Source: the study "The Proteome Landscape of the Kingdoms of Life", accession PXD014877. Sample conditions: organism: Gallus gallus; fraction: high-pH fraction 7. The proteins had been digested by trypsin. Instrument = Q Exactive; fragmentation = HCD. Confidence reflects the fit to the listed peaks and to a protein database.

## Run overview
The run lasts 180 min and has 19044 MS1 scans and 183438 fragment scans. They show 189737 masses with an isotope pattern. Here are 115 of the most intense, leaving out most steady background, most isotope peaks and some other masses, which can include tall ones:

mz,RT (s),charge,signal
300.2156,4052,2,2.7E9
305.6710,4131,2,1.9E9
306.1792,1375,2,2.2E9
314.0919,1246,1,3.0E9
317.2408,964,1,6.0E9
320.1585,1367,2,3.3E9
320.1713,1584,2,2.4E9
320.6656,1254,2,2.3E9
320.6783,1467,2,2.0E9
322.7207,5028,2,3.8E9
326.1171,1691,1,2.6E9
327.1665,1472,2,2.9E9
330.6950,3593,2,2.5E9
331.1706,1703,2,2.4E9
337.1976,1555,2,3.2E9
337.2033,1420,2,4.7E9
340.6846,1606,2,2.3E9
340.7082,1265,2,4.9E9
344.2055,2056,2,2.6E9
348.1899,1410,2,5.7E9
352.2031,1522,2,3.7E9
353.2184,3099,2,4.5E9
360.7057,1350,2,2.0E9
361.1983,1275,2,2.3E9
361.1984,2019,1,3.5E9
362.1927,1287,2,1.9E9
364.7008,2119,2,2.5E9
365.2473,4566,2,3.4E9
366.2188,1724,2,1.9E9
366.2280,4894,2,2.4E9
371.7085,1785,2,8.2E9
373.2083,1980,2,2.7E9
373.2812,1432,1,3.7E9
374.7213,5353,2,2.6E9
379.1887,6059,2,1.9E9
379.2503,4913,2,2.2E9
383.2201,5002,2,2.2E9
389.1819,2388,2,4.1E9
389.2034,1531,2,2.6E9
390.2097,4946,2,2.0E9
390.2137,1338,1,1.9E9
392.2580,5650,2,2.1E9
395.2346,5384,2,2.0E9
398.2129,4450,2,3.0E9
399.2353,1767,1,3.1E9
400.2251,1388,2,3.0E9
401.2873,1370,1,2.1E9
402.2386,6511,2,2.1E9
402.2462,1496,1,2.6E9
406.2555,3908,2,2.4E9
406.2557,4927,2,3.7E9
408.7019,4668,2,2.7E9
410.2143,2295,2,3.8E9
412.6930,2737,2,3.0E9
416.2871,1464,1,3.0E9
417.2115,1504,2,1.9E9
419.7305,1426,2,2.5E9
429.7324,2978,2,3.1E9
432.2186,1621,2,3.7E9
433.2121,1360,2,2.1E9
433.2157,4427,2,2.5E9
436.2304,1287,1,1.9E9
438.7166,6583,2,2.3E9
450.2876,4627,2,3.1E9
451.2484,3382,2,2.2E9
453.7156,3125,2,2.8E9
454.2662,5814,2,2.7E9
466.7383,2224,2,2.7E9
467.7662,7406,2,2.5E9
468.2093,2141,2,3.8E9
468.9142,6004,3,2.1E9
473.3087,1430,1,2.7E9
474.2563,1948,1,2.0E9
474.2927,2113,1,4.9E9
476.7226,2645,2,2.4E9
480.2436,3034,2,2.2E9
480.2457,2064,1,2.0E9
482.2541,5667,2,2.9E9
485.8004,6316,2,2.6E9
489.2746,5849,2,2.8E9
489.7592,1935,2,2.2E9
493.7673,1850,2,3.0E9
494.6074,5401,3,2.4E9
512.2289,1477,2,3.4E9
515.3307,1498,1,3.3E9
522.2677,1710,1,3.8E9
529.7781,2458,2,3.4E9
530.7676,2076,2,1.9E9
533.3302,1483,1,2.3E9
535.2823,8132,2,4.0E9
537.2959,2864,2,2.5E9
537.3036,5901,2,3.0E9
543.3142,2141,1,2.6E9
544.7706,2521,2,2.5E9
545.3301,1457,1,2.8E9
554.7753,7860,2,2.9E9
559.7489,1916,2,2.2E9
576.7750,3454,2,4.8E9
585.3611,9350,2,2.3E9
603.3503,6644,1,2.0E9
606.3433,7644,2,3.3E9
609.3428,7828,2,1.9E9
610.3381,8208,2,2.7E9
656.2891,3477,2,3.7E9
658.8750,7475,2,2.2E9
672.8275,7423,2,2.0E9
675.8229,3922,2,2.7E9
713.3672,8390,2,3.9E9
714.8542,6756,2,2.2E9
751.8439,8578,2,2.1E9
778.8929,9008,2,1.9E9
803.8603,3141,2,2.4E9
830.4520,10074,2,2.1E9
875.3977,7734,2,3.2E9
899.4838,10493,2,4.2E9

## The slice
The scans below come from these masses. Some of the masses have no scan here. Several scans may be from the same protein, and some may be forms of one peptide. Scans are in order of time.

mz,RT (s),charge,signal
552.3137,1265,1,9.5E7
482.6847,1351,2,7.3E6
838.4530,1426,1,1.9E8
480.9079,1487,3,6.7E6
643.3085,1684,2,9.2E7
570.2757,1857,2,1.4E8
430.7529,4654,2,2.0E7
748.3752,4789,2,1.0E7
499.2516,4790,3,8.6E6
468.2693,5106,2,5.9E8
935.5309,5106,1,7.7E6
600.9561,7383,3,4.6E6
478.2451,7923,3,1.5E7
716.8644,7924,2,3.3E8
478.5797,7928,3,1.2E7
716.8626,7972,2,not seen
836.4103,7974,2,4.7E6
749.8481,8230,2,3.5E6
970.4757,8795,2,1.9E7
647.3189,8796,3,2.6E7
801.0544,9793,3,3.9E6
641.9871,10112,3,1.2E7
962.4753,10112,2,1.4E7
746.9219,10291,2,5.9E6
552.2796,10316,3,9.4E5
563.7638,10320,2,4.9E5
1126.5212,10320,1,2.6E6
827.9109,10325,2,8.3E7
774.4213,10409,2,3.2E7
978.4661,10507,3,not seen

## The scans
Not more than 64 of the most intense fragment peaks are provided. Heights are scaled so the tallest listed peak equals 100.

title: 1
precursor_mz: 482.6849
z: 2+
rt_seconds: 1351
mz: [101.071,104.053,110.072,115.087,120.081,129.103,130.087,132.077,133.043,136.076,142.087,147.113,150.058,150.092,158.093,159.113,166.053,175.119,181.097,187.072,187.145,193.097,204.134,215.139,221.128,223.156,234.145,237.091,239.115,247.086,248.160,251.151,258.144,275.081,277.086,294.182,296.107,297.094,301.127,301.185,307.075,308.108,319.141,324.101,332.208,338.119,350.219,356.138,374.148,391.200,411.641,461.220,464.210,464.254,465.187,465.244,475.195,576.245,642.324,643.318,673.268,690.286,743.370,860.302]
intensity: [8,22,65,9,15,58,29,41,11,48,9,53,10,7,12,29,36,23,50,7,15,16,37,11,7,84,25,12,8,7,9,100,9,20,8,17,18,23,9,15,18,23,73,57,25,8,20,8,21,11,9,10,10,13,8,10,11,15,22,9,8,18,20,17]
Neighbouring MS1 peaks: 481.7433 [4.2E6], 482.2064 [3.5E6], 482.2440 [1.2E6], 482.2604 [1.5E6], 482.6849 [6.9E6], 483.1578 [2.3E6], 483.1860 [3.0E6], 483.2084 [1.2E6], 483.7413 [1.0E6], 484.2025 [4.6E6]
Rank 1: NC(cam)NTTHSM (0.95)
Explained peaks:
110.07: imm(H)
104.05: imm(M)
374.15: y3+
275.08: b2+
690.29: y6+
576.25: y5+
237.09: y2+
475.20: y4+
133.04: imm(C(cam))
150.06: y1+
356.14: y3-H2O+
673.27: y6-NH3+
247.09: a2+

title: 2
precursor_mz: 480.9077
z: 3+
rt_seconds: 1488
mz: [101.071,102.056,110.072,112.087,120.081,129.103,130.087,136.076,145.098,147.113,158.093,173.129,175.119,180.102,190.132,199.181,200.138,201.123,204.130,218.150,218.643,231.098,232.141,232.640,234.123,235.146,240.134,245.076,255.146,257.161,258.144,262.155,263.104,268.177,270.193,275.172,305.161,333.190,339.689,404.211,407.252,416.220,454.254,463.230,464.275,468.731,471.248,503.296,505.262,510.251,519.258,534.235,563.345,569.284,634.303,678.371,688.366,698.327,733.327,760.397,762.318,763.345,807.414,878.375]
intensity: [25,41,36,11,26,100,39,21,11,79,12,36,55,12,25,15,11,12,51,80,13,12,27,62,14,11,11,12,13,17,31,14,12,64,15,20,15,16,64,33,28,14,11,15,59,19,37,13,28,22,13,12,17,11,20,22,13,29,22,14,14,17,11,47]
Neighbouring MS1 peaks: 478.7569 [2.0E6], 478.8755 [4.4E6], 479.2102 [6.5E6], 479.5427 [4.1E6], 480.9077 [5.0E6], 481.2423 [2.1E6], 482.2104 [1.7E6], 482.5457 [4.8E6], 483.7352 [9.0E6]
Rank 1: RLHGVDEETEQK (0.99)
Explained peaks:
129.10: y1-H2O+
147.11: y1+
339.69: b6++
232.64: b4++
464.28: b4+
204.13: b3++
878.38: y7+
102.06: imm(E)
130.09: y1-NH3+
110.07: imm(H)
404.21: y3+
258.14: y2-NH3+
407.25: b3+
505.26: y4+
101.07: imm(Q)
510.25: b9-H2O++
678.37: b6+
275.17: y2+
634.30: y5+
468.73: b8++
257.16: y2-H2O+
763.35: y6+
563.35: b5+
270.19: b2+
519.26: b9++
231.10: ET internal
245.08: DE internal
112.09: imm(R-NH3)
807.41: b7+

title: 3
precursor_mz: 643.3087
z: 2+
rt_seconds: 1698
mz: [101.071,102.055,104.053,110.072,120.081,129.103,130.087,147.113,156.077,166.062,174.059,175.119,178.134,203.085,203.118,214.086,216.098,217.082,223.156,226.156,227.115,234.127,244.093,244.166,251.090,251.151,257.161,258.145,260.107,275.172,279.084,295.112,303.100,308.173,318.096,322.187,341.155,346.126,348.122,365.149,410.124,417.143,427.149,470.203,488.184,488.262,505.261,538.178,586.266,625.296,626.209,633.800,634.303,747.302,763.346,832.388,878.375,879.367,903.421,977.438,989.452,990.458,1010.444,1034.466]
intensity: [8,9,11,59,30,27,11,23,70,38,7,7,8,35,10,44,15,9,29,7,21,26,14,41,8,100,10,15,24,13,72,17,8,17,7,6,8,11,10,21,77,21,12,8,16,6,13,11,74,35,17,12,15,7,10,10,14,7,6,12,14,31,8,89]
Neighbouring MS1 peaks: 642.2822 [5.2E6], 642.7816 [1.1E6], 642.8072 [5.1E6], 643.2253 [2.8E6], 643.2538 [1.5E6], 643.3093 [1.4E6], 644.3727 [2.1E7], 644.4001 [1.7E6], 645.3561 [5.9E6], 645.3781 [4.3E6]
Rank 1: LHGVDEETEQK selected as M+1 (0.99)
Explained peaks:
251.15: b2+
1034.47: y9+
586.27: y10++
110.07: imm(H)
223.16: a2+
129.10: y1-H2O+
147.11: y1+
308.17: b3+
634.30: y5+
258.15: y2-NH3+
878.38: y7+
275.17: y2+
505.26: y4+
977.44: y8+
633.80: precursor-H2O++
130.09: y1-NH3+
257.16: y2-H2O+
763.35: y6+
102.06: imm(E)
101.07: imm(Q)
1010.44: b9+

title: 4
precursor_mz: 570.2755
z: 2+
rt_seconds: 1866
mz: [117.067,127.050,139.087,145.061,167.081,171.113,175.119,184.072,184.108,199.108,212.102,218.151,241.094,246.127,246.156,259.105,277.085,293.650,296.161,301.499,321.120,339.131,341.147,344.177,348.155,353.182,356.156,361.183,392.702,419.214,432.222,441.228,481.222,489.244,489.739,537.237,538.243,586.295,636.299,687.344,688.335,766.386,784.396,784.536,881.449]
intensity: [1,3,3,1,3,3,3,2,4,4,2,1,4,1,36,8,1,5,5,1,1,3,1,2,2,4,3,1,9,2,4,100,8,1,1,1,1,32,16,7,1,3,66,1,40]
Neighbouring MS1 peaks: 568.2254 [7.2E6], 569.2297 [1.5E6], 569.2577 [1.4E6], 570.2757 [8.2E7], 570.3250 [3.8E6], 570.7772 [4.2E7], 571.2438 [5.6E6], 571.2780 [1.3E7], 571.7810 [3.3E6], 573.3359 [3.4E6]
Rank 1: GSNPPTPQDAR (0.99)
Explained peaks:
441.23: y8++
784.40: y7+
881.45: y8+
246.16: y2+
586.30: y5+
636.30: PPTPQD internal
392.70: y7++
259.11: b3+
687.34: y6+
296.16: PPT internal
293.65: y5++
432.22: y8-H2O++
241.09: b3-H2O+
199.11: PT internal
184.11: NP-CO internal
175.12: y1+
356.16: b4+
171.11: PT-CO internal
766.39: y7-H2O+
127.05: b2-H2O+
339.13: b4-NH3+
212.10: NP internal
344.18: y6++
341.15: PQD internal
489.24: y4+
489.74: y9-NH3++
145.06: b2+
537.24: b6-NH3+
361.18: y3+
117.07: a2+

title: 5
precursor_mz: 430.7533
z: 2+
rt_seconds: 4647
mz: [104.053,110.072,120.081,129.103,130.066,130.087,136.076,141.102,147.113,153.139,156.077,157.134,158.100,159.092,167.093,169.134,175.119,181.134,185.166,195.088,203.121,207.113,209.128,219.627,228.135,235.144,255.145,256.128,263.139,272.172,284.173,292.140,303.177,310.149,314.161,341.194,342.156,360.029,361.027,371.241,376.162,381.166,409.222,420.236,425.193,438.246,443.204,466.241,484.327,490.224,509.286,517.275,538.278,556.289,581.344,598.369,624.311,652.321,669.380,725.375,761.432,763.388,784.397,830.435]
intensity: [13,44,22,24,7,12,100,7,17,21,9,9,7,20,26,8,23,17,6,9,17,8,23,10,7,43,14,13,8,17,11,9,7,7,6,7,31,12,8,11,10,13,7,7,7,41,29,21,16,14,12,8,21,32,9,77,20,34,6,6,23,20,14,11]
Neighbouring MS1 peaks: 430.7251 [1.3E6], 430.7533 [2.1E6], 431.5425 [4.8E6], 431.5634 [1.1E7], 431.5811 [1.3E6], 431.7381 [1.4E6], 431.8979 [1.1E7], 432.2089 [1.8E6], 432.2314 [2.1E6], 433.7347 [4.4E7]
Rank 1: VYNLVPR (0.99)
Explained peaks:
136.08: imm(Y)
598.37: y5+
235.14: a2+
761.43: y6+
175.12: y1+
272.17: y2+
484.33: y4+
255.15: y2-NH3+
371.24: y3+
581.34: y5-NH3+
263.14: b2+

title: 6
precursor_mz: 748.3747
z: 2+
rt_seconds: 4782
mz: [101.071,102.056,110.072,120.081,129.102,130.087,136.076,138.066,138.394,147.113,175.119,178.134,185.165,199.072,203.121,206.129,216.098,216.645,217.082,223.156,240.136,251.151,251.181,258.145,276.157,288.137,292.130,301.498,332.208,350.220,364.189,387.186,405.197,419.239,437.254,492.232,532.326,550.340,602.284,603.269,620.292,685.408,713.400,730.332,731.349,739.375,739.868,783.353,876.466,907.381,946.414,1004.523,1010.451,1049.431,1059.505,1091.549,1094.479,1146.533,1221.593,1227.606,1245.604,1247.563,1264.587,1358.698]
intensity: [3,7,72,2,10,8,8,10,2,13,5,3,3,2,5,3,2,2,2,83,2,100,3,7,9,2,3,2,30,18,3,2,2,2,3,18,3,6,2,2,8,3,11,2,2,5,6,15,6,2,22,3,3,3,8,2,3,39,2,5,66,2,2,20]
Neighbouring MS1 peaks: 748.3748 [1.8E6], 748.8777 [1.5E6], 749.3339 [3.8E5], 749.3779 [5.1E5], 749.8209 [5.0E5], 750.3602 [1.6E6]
Rank 1: HLVSLYYQSEEK (0.99)
Explained peaks:
251.15: b2+
223.16: a2+
110.07: imm(H)
1245.60: y10+
1146.53: y9+
332.21: b3-H2O+
946.41: y7+
1358.70: y11+
350.22: b3+
492.23: y4+
783.35: y6+
147.11: y1+
713.40: b6+
129.10: y1-H2O+
276.16: y2+
136.08: imm(Y)
620.29: y5+
1059.51: y8+
130.09: y1-NH3+
102.06: imm(E)
258.15: y2-H2O+
876.47: b7+
550.34: b5+
739.87: precursor-NH3++
739.38: precursor-H2O++
1227.61: y10-H2O+
437.25: b4+
1004.52: b8+
685.41: a6+
364.19: SLY internal
292.13: YQ internal
101.07: imm(Q)
532.33: b5-H2O+
603.27: y5-NH3+
217.08: SE internal
602.28: y5-H2O+
216.10: QS internal
387.19: y3-H2O+
199.07: SE-H2O internal
419.24: b4-H2O+
1091.55: b9+
405.20: y3+

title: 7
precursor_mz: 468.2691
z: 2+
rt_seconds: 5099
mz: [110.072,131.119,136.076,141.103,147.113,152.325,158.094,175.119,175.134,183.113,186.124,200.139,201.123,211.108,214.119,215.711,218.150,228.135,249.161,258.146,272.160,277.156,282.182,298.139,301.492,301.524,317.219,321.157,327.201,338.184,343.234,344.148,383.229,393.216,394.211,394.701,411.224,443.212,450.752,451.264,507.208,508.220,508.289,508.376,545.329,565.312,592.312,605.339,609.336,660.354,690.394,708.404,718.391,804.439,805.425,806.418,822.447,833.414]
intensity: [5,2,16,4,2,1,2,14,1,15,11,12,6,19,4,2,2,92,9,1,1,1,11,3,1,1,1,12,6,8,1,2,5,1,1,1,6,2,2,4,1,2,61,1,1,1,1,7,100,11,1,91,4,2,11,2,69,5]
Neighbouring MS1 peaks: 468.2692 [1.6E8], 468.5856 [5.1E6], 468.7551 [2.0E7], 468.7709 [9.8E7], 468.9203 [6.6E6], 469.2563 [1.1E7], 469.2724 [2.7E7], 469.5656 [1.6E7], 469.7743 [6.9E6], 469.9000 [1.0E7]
Rank 1: INVTGIYR (0.98)
Explained peaks:
609.34: y5+
228.14: b2+
708.40: y6+
822.45: y7+
508.29: y4+
211.11: b2-NH3+
136.08: imm(Y)
183.11: VT-H2O internal
175.12: y1+
321.16: y2-NH3+
200.14: a2+
805.43: y7-NH3+
186.12: NV-CO internal
249.16: IY-CO internal
338.18: y2+
327.20: b3+
411.22: b4-NH3+
201.12: VT internal
451.26: y3+
214.12: NV internal
804.44: y7-H2O+
158.09: y1-NH3+
277.16: IY internal
592.31: y5-NH3+
690.39: y6-H2O+
258.15: VTG internal
272.16: TGI internal

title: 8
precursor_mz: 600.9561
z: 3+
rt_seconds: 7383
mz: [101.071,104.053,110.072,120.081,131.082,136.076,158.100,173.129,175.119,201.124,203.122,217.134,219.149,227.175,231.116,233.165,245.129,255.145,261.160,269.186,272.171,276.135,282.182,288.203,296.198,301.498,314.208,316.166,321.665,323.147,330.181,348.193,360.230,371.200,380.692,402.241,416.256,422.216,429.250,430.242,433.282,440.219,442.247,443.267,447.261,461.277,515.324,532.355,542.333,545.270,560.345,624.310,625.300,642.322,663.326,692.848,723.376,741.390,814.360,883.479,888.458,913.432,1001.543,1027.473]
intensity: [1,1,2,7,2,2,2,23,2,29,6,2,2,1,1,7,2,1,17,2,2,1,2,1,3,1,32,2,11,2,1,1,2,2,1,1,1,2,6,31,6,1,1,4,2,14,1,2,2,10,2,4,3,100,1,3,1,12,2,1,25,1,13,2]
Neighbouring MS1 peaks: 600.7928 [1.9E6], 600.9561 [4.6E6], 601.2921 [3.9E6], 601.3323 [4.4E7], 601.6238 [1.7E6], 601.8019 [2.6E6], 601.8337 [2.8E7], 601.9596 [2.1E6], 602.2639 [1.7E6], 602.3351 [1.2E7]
Rank 1: MVGEPFLNVNC(cam)DHLR (0.80) / something else (0.20)
Explained peaks:
120.08: imm(F)
203.12: a2+
692.85: y11++
1027.47: y8+
814.36: y6+
110.07: imm(H)
175.12: y1+
104.05: imm(M)
231.12: b2+
288.20: y2+
913.43: y7+

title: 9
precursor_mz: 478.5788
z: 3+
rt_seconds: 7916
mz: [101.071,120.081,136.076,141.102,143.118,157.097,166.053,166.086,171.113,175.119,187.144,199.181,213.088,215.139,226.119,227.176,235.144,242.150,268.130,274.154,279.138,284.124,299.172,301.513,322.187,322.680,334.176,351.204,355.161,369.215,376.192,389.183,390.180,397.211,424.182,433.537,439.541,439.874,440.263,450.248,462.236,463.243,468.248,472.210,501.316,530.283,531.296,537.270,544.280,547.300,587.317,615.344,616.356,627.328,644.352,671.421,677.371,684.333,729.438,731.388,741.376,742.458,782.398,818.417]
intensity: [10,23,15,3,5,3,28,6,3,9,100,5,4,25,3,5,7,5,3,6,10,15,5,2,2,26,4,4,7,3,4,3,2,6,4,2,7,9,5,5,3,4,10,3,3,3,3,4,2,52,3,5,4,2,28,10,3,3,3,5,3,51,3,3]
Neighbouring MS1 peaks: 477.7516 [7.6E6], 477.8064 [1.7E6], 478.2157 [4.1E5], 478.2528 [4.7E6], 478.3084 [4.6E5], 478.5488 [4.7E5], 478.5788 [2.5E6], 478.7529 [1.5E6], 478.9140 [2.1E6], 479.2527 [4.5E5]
Rank 1: APDALFSSPPQFR selected as M+1 (0.99)
Explained peaks:
547.30: y4+
644.35: y5+
322.68: y5++
120.08: imm(F)
284.12: b3+
101.07: imm(Q)
468.25: b5+
175.12: y1+
355.16: b4+
397.21: PDAL internal
274.15: y4++
731.39: y6+
450.25: y3+
818.42: y7+
684.33: b7-H2O+
141.10: a2+
322.19: y2+
627.33: y5-NH3+
544.28: PDALF internal

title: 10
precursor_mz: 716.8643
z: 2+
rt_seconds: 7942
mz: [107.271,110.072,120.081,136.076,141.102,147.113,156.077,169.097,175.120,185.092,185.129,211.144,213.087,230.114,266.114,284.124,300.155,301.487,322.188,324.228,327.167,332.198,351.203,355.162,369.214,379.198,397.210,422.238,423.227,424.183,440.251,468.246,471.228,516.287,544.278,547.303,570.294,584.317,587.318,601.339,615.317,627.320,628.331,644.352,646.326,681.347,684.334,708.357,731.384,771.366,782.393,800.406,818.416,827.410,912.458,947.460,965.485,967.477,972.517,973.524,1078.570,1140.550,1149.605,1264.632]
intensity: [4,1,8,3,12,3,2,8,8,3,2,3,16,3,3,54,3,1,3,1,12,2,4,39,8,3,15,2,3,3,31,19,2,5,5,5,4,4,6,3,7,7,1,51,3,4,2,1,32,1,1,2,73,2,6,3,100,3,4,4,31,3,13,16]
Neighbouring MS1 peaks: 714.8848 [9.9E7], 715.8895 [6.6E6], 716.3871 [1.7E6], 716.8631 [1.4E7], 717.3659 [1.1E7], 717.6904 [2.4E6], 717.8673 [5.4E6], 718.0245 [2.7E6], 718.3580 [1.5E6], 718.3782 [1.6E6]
Rank 1: APDALFSSPPQFR (0.99)
Explained peaks:
965.49: y8+
818.42: y7+
284.12: b3+
644.35: y5+
355.16: b4+
731.38: y6+
1078.57: y9+
440.25: a5+
468.25: b5+
213.09: PD internal
1264.63: y11+
397.21: PDAL internal
1149.61: y10+
141.10: a2+
327.17: a4+
120.08: imm(F)
169.10: b2+
175.12: y1+
615.32: b6+
627.32: y5-NH3+
587.32: a6+
547.30: y4+
544.28: PDALF internal
681.35: y12++
266.11: b3-H2O+
300.16: DAL internal
185.09: SP internal
322.19: y2+
332.20: ALF internal
684.33: b7-H2O+
800.41: y7-H2O+
185.13: AL internal
771.37: b8-H2O+
708.36: precursor-NH3++

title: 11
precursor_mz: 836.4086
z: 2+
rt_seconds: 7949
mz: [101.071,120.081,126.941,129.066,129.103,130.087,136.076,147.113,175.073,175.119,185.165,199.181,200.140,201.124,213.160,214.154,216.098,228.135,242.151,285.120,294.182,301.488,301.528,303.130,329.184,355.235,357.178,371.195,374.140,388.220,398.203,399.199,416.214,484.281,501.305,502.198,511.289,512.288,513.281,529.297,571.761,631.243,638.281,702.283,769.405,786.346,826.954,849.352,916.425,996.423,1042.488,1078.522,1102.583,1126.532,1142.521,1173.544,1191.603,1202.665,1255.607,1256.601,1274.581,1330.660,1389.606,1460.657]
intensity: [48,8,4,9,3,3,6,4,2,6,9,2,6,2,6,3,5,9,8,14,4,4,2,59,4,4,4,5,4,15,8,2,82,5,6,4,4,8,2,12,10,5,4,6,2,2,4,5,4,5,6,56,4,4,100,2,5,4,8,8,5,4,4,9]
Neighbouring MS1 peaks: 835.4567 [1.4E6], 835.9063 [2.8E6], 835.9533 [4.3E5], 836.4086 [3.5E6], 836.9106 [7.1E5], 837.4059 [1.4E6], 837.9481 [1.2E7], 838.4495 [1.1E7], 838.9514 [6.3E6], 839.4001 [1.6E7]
Rank 1: SSQLIPEM(ox)QEAFFK selected as M+1 (0.99)
Explained peaks:
1142.52: y9+
416.21: b4+
303.13: b3+
1078.52: y9-CH4SO+
101.07: imm(Q)
388.22: a4+
285.12: b3-H2O+
529.30: b5+
571.76: y9++
242.15: QL internal
1256.60: y10+ M+1
398.20: b4-H2O+
1255.61: y10+
512.29: y4+
120.08: imm(F)
501.31: a5+
702.28: PEM(ox)QEA internal
216.10: SQ internal
631.24: PEM(ox)QE internal
1191.60: y10-CH4SO+
147.11: y1+
511.29: b5-H2O+
329.18: SQL internal
916.43: y7+
502.20: PEM(ox)Q internal
374.14: PEM(ox) internal
355.24: QLI internal
294.18: y2+
129.10: y1-H2O+
214.15: QL-CO internal
130.09: y1-NH3+
175.07: b2+

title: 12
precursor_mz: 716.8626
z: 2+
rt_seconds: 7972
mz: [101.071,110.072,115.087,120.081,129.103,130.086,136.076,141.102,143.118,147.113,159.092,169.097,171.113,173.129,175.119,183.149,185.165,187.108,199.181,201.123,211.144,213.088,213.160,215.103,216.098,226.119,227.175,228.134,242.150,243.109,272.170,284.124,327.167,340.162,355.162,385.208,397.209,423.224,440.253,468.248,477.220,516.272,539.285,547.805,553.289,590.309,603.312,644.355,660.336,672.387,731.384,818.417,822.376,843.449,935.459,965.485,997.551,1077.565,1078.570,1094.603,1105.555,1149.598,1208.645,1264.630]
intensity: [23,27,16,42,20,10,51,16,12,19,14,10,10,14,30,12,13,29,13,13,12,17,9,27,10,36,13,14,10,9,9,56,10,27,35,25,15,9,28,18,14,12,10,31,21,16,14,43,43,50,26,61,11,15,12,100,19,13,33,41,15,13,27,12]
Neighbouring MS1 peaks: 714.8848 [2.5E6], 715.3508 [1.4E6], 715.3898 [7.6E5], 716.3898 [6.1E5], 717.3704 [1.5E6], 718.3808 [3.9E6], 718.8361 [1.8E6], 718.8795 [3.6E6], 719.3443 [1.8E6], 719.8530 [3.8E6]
Same precursor as scan 10. The peaks in common include that scan's y1+, y5+, y6+, y7+, y8+, y9+, y10+ and y11+.
Rank 1: APDALFSSPPQFR (0.99)
Explained peaks:
965.49: y8+
818.42: y7+
284.12: b3+
644.36: y5+
120.08: imm(F)
355.16: b4+
1078.57: y9+
175.12: y1+
440.25: a5+
731.38: y6+
101.07: imm(Q)
468.25: b5+
141.10: a2+
397.21: PDAL internal
1149.60: y10+
1264.63: y11+
169.10: b2+
327.17: a4+

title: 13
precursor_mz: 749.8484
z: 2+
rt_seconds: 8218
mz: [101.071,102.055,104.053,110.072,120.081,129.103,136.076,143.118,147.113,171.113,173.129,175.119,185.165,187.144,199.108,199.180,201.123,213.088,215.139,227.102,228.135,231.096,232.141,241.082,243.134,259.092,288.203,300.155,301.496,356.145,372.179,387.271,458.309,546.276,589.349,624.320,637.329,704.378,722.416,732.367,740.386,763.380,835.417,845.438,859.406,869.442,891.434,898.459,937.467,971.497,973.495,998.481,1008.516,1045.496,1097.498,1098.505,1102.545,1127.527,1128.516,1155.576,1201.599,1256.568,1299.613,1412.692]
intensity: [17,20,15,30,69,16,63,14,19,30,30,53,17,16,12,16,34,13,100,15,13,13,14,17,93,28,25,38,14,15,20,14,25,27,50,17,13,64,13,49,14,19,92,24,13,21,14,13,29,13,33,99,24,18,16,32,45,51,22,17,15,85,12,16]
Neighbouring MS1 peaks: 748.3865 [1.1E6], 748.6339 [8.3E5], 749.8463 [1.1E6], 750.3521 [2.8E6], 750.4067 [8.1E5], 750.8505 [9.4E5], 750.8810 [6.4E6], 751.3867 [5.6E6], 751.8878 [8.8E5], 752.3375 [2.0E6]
Rank 1: LEEEYMDMAVLR (0.99)
Explained peaks:
215.14: a2+
998.48: y8+
243.13: b2+
835.42: y7+
1256.57: y10+
704.38: y6+
136.08: imm(Y)
175.12: y1+
1127.53: y9+
589.35: y5+
171.11: AV internal
259.09: EE internal
288.20: y2+
458.31: y4+
372.18: b3+
102.06: imm(E)
241.08: EE-H2O internal
104.05: imm(M)
143.12: AV-CO internal
387.27: y3+
231.10: EE-CO internal

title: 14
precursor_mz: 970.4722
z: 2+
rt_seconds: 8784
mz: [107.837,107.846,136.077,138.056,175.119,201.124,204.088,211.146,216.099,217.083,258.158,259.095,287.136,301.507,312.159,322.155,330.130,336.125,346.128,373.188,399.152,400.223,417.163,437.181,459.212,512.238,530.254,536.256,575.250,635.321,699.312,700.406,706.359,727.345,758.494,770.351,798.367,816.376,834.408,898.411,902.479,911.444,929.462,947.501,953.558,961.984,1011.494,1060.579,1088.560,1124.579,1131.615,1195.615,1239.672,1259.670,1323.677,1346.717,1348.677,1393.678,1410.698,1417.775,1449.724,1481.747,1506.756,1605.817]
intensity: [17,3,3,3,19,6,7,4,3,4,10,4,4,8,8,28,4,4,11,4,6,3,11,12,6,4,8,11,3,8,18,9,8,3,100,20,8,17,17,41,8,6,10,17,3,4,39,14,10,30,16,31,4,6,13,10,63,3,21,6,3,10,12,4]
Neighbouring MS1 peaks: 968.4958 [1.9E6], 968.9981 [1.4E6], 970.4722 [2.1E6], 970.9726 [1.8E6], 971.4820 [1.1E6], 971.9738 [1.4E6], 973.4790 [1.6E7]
Rank 1: LSEEASQALIQAYVDM(ox)R (0.99)
Explained peaks:
898.41: y7+
1011.49: y8+
1195.62: y10+
1124.58: y9+
322.16: y2+
1410.70: y12+
770.35: y6+
175.12: y1+
699.31: y5+
816.38: b8+
834.41: y7-CH4SO+
947.50: y8-CH4SO+
1131.62: y10-CH4SO+
1060.58: y9-CH4SO+
1323.68: y11+
437.18: y3+
417.16: SEEA internal
346.13: SEE internal
536.26: y4+
929.46: b9+
1481.75: y13+
258.16: y2-CH4SO+
1346.72: y12-CH4SO+
312.16: b3-H2O+
798.37: b8-H2O+
459.21: b4+
1259.67: y11-CH4SO+
201.12: b2+
911.44: b9-H2O+
217.08: SE internal
259.10: EE internal
330.13: EEA internal
512.24: b5-H2O+
287.14: ASQ internal
400.22: SQAL internal
136.08: imm(Y)
216.10: SQ internal
1393.68: y12-NH3+
Looks chimeric with: STM(ox)VGTPYWMAPEVVTR [z=2] - b3+ 336.13, y8+ 902.48, y9+ 1088.56, y11+ 1348.68, y12+ 1449.72, y14+ 1605.82

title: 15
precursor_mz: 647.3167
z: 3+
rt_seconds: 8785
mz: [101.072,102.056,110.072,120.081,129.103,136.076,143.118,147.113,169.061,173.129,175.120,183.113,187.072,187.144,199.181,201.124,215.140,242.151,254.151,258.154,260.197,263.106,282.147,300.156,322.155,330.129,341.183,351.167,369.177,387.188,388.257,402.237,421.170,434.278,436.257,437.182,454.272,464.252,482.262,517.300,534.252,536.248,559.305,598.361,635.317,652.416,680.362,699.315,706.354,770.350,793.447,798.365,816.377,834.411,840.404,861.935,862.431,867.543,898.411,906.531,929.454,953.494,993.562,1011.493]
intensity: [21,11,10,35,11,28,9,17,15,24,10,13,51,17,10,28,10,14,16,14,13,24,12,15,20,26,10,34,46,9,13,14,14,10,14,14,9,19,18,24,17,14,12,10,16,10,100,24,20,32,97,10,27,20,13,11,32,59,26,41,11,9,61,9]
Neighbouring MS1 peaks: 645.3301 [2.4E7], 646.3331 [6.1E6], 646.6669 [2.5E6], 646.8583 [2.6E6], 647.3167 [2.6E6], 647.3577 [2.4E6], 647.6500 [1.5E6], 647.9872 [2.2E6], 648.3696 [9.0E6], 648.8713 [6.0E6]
Same neutral mass as scan 14, at another charge and at about the same time. The peaks in common include scan 14's y1+, y2+, y3+, y4+, y5+, y6+, y7+ and y8+.
Rank 1: LSEEASQALIQAYVDM(ox)R (0.99)
Explained peaks:
770.35: y6+
136.08: imm(Y)
201.12: b2+
816.38: b8+
898.41: y7+
330.13: EEA internal
699.32: y5+
173.13: a2+
101.07: imm(Q)
322.16: y2+
834.41: y7-CH4SO+
706.35: y6-CH4SO+
635.32: y5-CH4SO+
536.25: y4+
437.18: y3+
183.11: b2-H2O+
929.45: b9+
102.06: imm(E)
175.12: y1+
798.37: b8-H2O+
1011.49: y8+

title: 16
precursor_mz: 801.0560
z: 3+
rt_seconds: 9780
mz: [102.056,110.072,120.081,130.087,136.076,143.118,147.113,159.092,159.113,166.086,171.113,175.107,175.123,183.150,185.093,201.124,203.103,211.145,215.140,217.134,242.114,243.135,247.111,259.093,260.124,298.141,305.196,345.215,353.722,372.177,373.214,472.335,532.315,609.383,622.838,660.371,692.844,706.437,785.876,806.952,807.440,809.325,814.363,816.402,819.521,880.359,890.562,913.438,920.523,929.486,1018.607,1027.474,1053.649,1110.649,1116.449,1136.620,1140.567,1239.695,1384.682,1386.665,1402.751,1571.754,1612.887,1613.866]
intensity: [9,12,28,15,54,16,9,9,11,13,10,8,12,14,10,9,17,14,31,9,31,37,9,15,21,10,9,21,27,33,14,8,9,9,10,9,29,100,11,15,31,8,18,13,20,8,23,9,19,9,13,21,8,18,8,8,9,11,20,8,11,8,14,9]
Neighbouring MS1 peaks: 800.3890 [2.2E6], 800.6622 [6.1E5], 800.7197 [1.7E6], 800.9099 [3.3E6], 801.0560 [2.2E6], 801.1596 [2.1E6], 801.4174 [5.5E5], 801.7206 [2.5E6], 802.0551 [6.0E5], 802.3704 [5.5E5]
Rank 1: LEEINMVGEPFLNVNC(cam)DHLR selected as M+2 (0.90)
Explained peaks:
243.14: b2+
372.18: b3+
215.14: a2+
692.84: y11++
120.08: imm(F)
1027.47: y8+
1384.68: y11+
814.36: y6+
110.07: imm(H)
785.88: y13++
1140.57: y9+
913.44: y7+
102.06: imm(E)

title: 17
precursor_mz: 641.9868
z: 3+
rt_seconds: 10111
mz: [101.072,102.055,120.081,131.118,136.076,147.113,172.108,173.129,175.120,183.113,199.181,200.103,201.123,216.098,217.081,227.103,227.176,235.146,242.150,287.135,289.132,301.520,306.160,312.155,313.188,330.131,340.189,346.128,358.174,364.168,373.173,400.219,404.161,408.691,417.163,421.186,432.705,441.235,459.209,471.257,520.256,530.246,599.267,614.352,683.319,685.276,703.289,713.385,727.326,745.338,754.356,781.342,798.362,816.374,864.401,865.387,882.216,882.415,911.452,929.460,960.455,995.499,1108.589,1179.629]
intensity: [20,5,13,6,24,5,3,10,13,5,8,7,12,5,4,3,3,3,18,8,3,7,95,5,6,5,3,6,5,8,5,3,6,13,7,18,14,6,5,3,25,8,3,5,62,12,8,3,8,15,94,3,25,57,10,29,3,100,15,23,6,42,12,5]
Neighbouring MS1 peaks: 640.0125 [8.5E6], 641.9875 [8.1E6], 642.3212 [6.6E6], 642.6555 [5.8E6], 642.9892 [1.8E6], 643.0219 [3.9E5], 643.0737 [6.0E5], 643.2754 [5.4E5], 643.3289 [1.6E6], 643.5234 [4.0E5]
Relative to scan 15, this peptide measures about 15.99 Da lighter. Shared peaks include that scan's b2+, b8+, b9+ and y1+. Shifted by that mass: that scan's y2+ to 306.16, y3+ to 421.19, y4+ to 520.26, y5+ to 683.32, y6+ to 754.36.
Rank 1: LSEEASQALIQAYVDMR (0.99)
Explained peaks:
882.42: y7+
306.16: y2+
754.36: y6+
683.32: y5+
816.37: b8+
995.50: y8+
865.39: y7-NH3+
798.36: b8-H2O+
520.26: y4+
136.08: imm(Y)
929.46: b9+
101.07: imm(Q)
421.19: y3+
242.15: IQ internal
911.45: b9-H2O+
745.34: b7+
432.71: y7-H2O++
175.12: y1+
1108.59: y9+
201.12: b2+
173.13: a2+
864.40: y7-H2O+
287.14: ASQ internal
727.33: b7-H2O+
530.25: b5+
199.18: LI-CO internal
417.16: SEEA internal
200.10: QA internal
404.16: y3-NH3+
313.19: QAL internal
459.21: b4+
312.16: b3-H2O+
358.17: ASQA internal
216.10: SQ internal
1179.63: y10+
183.11: b2-H2O+
102.06: imm(E)
330.13: EEA internal
217.08: SE internal
172.11: QA-CO internal
227.18: LI internal
599.27: b6-H2O+
289.13: y2-NH3+
400.22: SQAL internal

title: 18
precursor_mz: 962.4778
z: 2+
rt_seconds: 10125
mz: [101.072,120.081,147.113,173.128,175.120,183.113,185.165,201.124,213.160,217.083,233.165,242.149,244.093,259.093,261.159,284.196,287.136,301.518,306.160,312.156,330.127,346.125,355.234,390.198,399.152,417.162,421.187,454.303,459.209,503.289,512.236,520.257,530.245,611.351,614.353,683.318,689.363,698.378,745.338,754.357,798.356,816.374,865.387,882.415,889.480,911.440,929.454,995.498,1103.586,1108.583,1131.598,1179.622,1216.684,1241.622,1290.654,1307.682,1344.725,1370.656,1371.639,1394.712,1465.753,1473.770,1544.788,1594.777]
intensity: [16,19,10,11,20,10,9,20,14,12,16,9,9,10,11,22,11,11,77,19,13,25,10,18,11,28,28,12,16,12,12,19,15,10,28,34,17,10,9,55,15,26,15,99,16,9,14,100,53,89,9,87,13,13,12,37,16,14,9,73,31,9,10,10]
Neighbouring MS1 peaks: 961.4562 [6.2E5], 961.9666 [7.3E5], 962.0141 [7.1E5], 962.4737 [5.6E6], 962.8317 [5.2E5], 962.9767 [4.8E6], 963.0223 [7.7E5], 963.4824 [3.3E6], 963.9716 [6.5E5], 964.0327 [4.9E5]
The same neutral mass as scan 17, at another charge and at about the same time. Shared peaks include that scan's y3+, y4+, y5+, y6+, y7+, y8+, y9+ and y10+.
Rank 1: LSEEASQALIQAYVDMR (0.99)
Explained peaks:
995.50: y8+
882.42: y7+
1108.58: y9+
1179.62: y10+
306.16: y2+
1394.71: y12+
754.36: y6+
1307.68: y11+
683.32: y5+
1465.75: y13+
417.16: SEEA internal
421.19: y3+
816.37: b8+
346.13: SEE internal
175.12: y1+
201.12: b2+
312.16: b3-H2O+
520.26: y4+
101.07: imm(Q)
459.21: b4+
530.25: b5+
865.39: y7-NH3+
929.45: b9+
512.24: b5-H2O+
217.08: SE internal
1290.65: y11-NH3+
173.13: a2+
287.14: ASQ internal
259.09: EE internal
183.11: b2-H2O+
355.23: LIQ internal
911.44: b9-H2O+
745.34: b7+
242.15: IQ internal

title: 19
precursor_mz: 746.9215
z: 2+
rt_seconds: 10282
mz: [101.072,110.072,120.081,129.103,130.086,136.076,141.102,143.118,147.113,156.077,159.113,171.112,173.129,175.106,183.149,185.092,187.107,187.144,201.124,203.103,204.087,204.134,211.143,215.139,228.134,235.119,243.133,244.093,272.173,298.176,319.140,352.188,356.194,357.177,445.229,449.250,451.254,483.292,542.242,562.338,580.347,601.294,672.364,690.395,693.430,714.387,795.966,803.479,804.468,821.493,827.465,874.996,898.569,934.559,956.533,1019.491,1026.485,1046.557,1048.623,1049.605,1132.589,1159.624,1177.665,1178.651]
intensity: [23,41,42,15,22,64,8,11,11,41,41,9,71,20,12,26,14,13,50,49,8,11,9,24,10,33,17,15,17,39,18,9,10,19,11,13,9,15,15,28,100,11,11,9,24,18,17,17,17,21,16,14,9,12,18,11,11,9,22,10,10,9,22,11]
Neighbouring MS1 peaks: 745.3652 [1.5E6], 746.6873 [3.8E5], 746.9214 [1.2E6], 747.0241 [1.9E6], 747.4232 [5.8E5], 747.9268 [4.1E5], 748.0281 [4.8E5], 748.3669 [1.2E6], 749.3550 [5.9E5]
Rank 1: TTIENIQLPHTLL (0.99)
Explained peaks:
580.35: y5+
203.10: b2+
110.07: imm(H)
298.18: b3-H2O+
562.34: y5-H2O+
185.09: b2-H2O+
693.43: y6+
101.07: imm(Q)
1177.67: y10+
1048.62: y9+
821.49: y7+
175.11: a2+
357.18: IEN internal
803.48: y7-H2O+
804.47: y7-NH3+
483.29: y4+
542.24: b5-NH3+
449.25: LPHT internal
934.56: y8+
672.36: b6+
445.23: b4+
356.19: NIQ internal

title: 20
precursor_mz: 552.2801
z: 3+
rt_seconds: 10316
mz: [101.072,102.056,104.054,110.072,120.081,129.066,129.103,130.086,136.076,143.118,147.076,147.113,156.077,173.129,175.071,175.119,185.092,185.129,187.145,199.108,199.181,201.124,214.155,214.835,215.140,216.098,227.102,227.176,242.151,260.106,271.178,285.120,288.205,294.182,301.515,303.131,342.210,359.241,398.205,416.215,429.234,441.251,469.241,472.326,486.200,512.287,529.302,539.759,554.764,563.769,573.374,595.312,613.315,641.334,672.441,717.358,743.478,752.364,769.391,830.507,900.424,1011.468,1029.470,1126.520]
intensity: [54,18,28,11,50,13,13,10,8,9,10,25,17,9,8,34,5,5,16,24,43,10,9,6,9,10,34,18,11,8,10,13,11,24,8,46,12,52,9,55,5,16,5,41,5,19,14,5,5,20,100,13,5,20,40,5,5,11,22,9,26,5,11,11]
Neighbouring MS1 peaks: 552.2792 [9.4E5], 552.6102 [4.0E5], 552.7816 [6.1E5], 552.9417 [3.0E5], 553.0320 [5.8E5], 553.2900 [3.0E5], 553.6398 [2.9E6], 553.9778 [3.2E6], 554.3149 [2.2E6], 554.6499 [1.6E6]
Rank 1: SSQLIPEMQEAFFK (0.90)
Explained peaks:
416.22: b4+
101.07: imm(Q)
120.08: imm(F)
303.13: b3+
104.05: imm(M)
900.42: y7+
147.11: y1+
294.18: y2+
769.39: y6+
563.77: y9++
641.33: y5+
512.29: y4+
102.06: imm(E)
441.25: y3+
529.30: b5+
129.10: y1-H2O+
285.12: b3-H2O+
752.36: y6-NH3+
1126.52: y9+
1029.47: y8+
147.08: a2+
130.09: y1-NH3+
398.21: b4-H2O+
175.07: b2+
486.20: PEMQ internal
554.76: y9-H2O++
1011.47: y8-H2O+

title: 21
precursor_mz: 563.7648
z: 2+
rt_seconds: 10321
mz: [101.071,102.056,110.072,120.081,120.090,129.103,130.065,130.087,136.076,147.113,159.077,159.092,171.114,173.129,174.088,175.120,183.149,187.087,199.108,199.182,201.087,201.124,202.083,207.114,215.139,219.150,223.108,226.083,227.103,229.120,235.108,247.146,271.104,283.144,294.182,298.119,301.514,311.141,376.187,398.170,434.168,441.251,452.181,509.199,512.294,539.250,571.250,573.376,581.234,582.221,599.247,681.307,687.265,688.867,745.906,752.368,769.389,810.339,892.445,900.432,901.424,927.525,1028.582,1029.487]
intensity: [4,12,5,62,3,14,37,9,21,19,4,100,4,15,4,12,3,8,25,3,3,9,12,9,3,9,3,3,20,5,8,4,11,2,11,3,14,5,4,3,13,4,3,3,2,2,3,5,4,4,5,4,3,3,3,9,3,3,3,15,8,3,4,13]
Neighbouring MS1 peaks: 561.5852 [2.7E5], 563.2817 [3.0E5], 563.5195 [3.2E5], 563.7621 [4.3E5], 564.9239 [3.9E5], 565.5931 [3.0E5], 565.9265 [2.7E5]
Against scan 20, this peptide measures about 528.30 Da lighter. Recurring here: scan 20's y1+, y2+, y3+, y4+, y6+, y7+ and y8+.
Rank 1: PEMQEAFFK (0.99)
Explained peaks:
120.08: imm(F)
199.11: a2+
227.10: b2+
147.11: y1+
900.43: y7+
129.10: y1-H2O+
1029.49: y8+
102.06: imm(E)
294.18: y2+
130.09: y1-NH3+
752.37: y6-NH3+
441.25: y3+
101.07: imm(Q)
769.39: y6+
512.29: y4+

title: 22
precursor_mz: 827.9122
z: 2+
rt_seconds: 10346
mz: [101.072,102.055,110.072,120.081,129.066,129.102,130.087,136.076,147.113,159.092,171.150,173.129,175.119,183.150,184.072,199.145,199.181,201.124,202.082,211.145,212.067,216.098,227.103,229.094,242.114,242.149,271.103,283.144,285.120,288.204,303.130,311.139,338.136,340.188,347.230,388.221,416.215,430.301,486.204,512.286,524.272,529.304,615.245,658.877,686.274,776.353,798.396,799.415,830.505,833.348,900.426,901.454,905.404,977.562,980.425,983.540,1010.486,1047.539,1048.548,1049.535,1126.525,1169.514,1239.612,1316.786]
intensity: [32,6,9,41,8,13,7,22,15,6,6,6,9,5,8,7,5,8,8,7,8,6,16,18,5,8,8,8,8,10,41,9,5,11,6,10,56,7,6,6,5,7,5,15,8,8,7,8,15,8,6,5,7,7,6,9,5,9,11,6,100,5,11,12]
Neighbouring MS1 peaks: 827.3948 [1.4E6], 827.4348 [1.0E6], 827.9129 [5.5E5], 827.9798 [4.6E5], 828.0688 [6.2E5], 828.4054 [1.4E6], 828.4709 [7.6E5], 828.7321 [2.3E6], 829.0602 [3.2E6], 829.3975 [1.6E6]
Same neutral mass as scan 20, in a different charge state. Recurring here: that scan's b3+, b4+, b5+, y1+, y4+, y7+ and y9+.
Rank 1: SSQLIPEMQEAFFK (0.90)
Explained peaks:
1126.53: y9+
416.22: b4+
303.13: b3+
120.08: imm(F)
101.07: imm(Q)
147.11: y1+
129.10: y1-H2O+
340.19: IPE internal
1239.61: y10+
388.22: a4+
285.12: b3-H2O+
529.30: b5+
130.09: y1-NH3+
102.06: imm(E)
486.20: PEMQ internal
900.43: y7+
512.29: y4+
615.25: PEMQE internal

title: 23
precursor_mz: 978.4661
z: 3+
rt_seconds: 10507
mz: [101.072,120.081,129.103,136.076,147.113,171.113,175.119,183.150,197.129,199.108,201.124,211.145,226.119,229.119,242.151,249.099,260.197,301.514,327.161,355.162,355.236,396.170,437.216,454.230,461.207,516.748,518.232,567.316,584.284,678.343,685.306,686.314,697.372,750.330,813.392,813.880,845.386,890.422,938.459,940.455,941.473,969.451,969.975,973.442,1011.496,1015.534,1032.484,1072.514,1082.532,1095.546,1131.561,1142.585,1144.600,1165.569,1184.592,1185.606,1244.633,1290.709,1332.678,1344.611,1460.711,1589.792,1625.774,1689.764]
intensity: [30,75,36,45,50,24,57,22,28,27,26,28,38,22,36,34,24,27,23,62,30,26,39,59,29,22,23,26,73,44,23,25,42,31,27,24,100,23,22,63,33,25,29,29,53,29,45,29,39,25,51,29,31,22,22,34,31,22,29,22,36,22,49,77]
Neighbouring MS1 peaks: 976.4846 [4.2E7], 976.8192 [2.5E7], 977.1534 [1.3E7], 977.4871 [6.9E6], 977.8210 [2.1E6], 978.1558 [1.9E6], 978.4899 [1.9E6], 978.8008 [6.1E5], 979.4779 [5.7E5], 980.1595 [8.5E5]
Rank 1: QLIC(cam)YPQEVIPTFDM(ox)AANEIFFDR (0.95)
Explained peaks:
845.39: y14++
1689.76: y14+
120.08: imm(F)
584.28: y4+
940.46: y7+
355.16: PQE internal
454.23: PQEV internal
175.12: y1+
1011.50: y8+
1131.56: b9+
1625.77: y14-CH4SO+
136.08: imm(Y)
1032.48: b8+
697.37: y5+
437.22: y3+
1082.53: y9+
226.12: PQ internal
242.15: b2+
1244.63: b10+
101.07: a1+
355.24: b3+
461.21: PTFD internal
211.15: IP internal
813.39: y14-CH4SO++
199.11: PT internal
201.12: EV-CO internal
567.32: PQEVI internal
171.11: PT-CO internal
183.15: IP-CO internal
1589.79: b13+
229.12: EV internal
1344.61: y11+
1165.57: y10-CH4SO+

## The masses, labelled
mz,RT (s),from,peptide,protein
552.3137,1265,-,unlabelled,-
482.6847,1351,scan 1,NC(cam)NTTHSM,MCM4
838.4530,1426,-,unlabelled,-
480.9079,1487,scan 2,RLHGVDEETEQK,MCM4
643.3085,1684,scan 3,LHGVDEETEQK selected as M+1,MCM4
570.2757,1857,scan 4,GSNPPTPQDAR,MCM4
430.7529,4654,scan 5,VYNLVPR,MCM4
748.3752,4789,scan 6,HLVSLYYQSEEK,MCM4
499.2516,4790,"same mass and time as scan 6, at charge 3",HLVSLYYQSEEK,MCM4
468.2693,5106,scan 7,INVTGIYR,MCM4
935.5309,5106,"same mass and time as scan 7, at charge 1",INVTGIYR,MCM4
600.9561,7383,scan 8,MVGEPFLNVNC(cam)DHLR (uncertain),"MCM4, if the peptide is right"
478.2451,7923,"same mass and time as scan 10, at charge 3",APDALFSSPPQFR,MCM4
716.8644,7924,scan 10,APDALFSSPPQFR,MCM4
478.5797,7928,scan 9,APDALFSSPPQFR selected as M+1,MCM4
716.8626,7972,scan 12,APDALFSSPPQFR,MCM4
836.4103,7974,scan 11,SSQLIPEM(ox)QEAFFK selected as M+1,MCM4
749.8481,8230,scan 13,LEEEYMDMAVLR,MCM4
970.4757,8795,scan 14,LSEEASQALIQAYVDM(ox)R,MCM4
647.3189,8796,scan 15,LSEEASQALIQAYVDM(ox)R,MCM4
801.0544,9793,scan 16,LEEINMVGEPFLNVNC(cam)DHLR selected as M+2,MCM4
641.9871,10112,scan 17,LSEEASQALIQAYVDMR,MCM4
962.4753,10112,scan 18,LSEEASQALIQAYVDMR,MCM4
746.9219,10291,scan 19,TTIENIQLPHTLL,MCM4
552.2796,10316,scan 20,SSQLIPEMQEAFFK,MCM4
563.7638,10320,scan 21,PEMQEAFFK,MCM4
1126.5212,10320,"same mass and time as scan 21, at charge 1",PEMQEAFFK,MCM4
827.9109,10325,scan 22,SSQLIPEMQEAFFK,MCM4
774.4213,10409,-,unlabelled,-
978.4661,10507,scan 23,QLIC(cam)YPQEVIPTFDM(ox)AANEIFFDR,MCM4

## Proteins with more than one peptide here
- Scans 1, 2, 3, 4, 5, 6, 7, 9, 10, 11, 12, 13, 14, 15, 16, 17, 18, 19, 20, 21, 22 and 23: 15 peptides of DNA replication licensing factor MCM4 (MCM4, E1C2U4). These scans cover residues 18-28, 61-73, 193-212, 221-244, 288-301, 326-333, 384-391, 424-435, 519-525, 625-637, 661-684 and 698-714 of its 859 residues. Scan 8 may belong here too.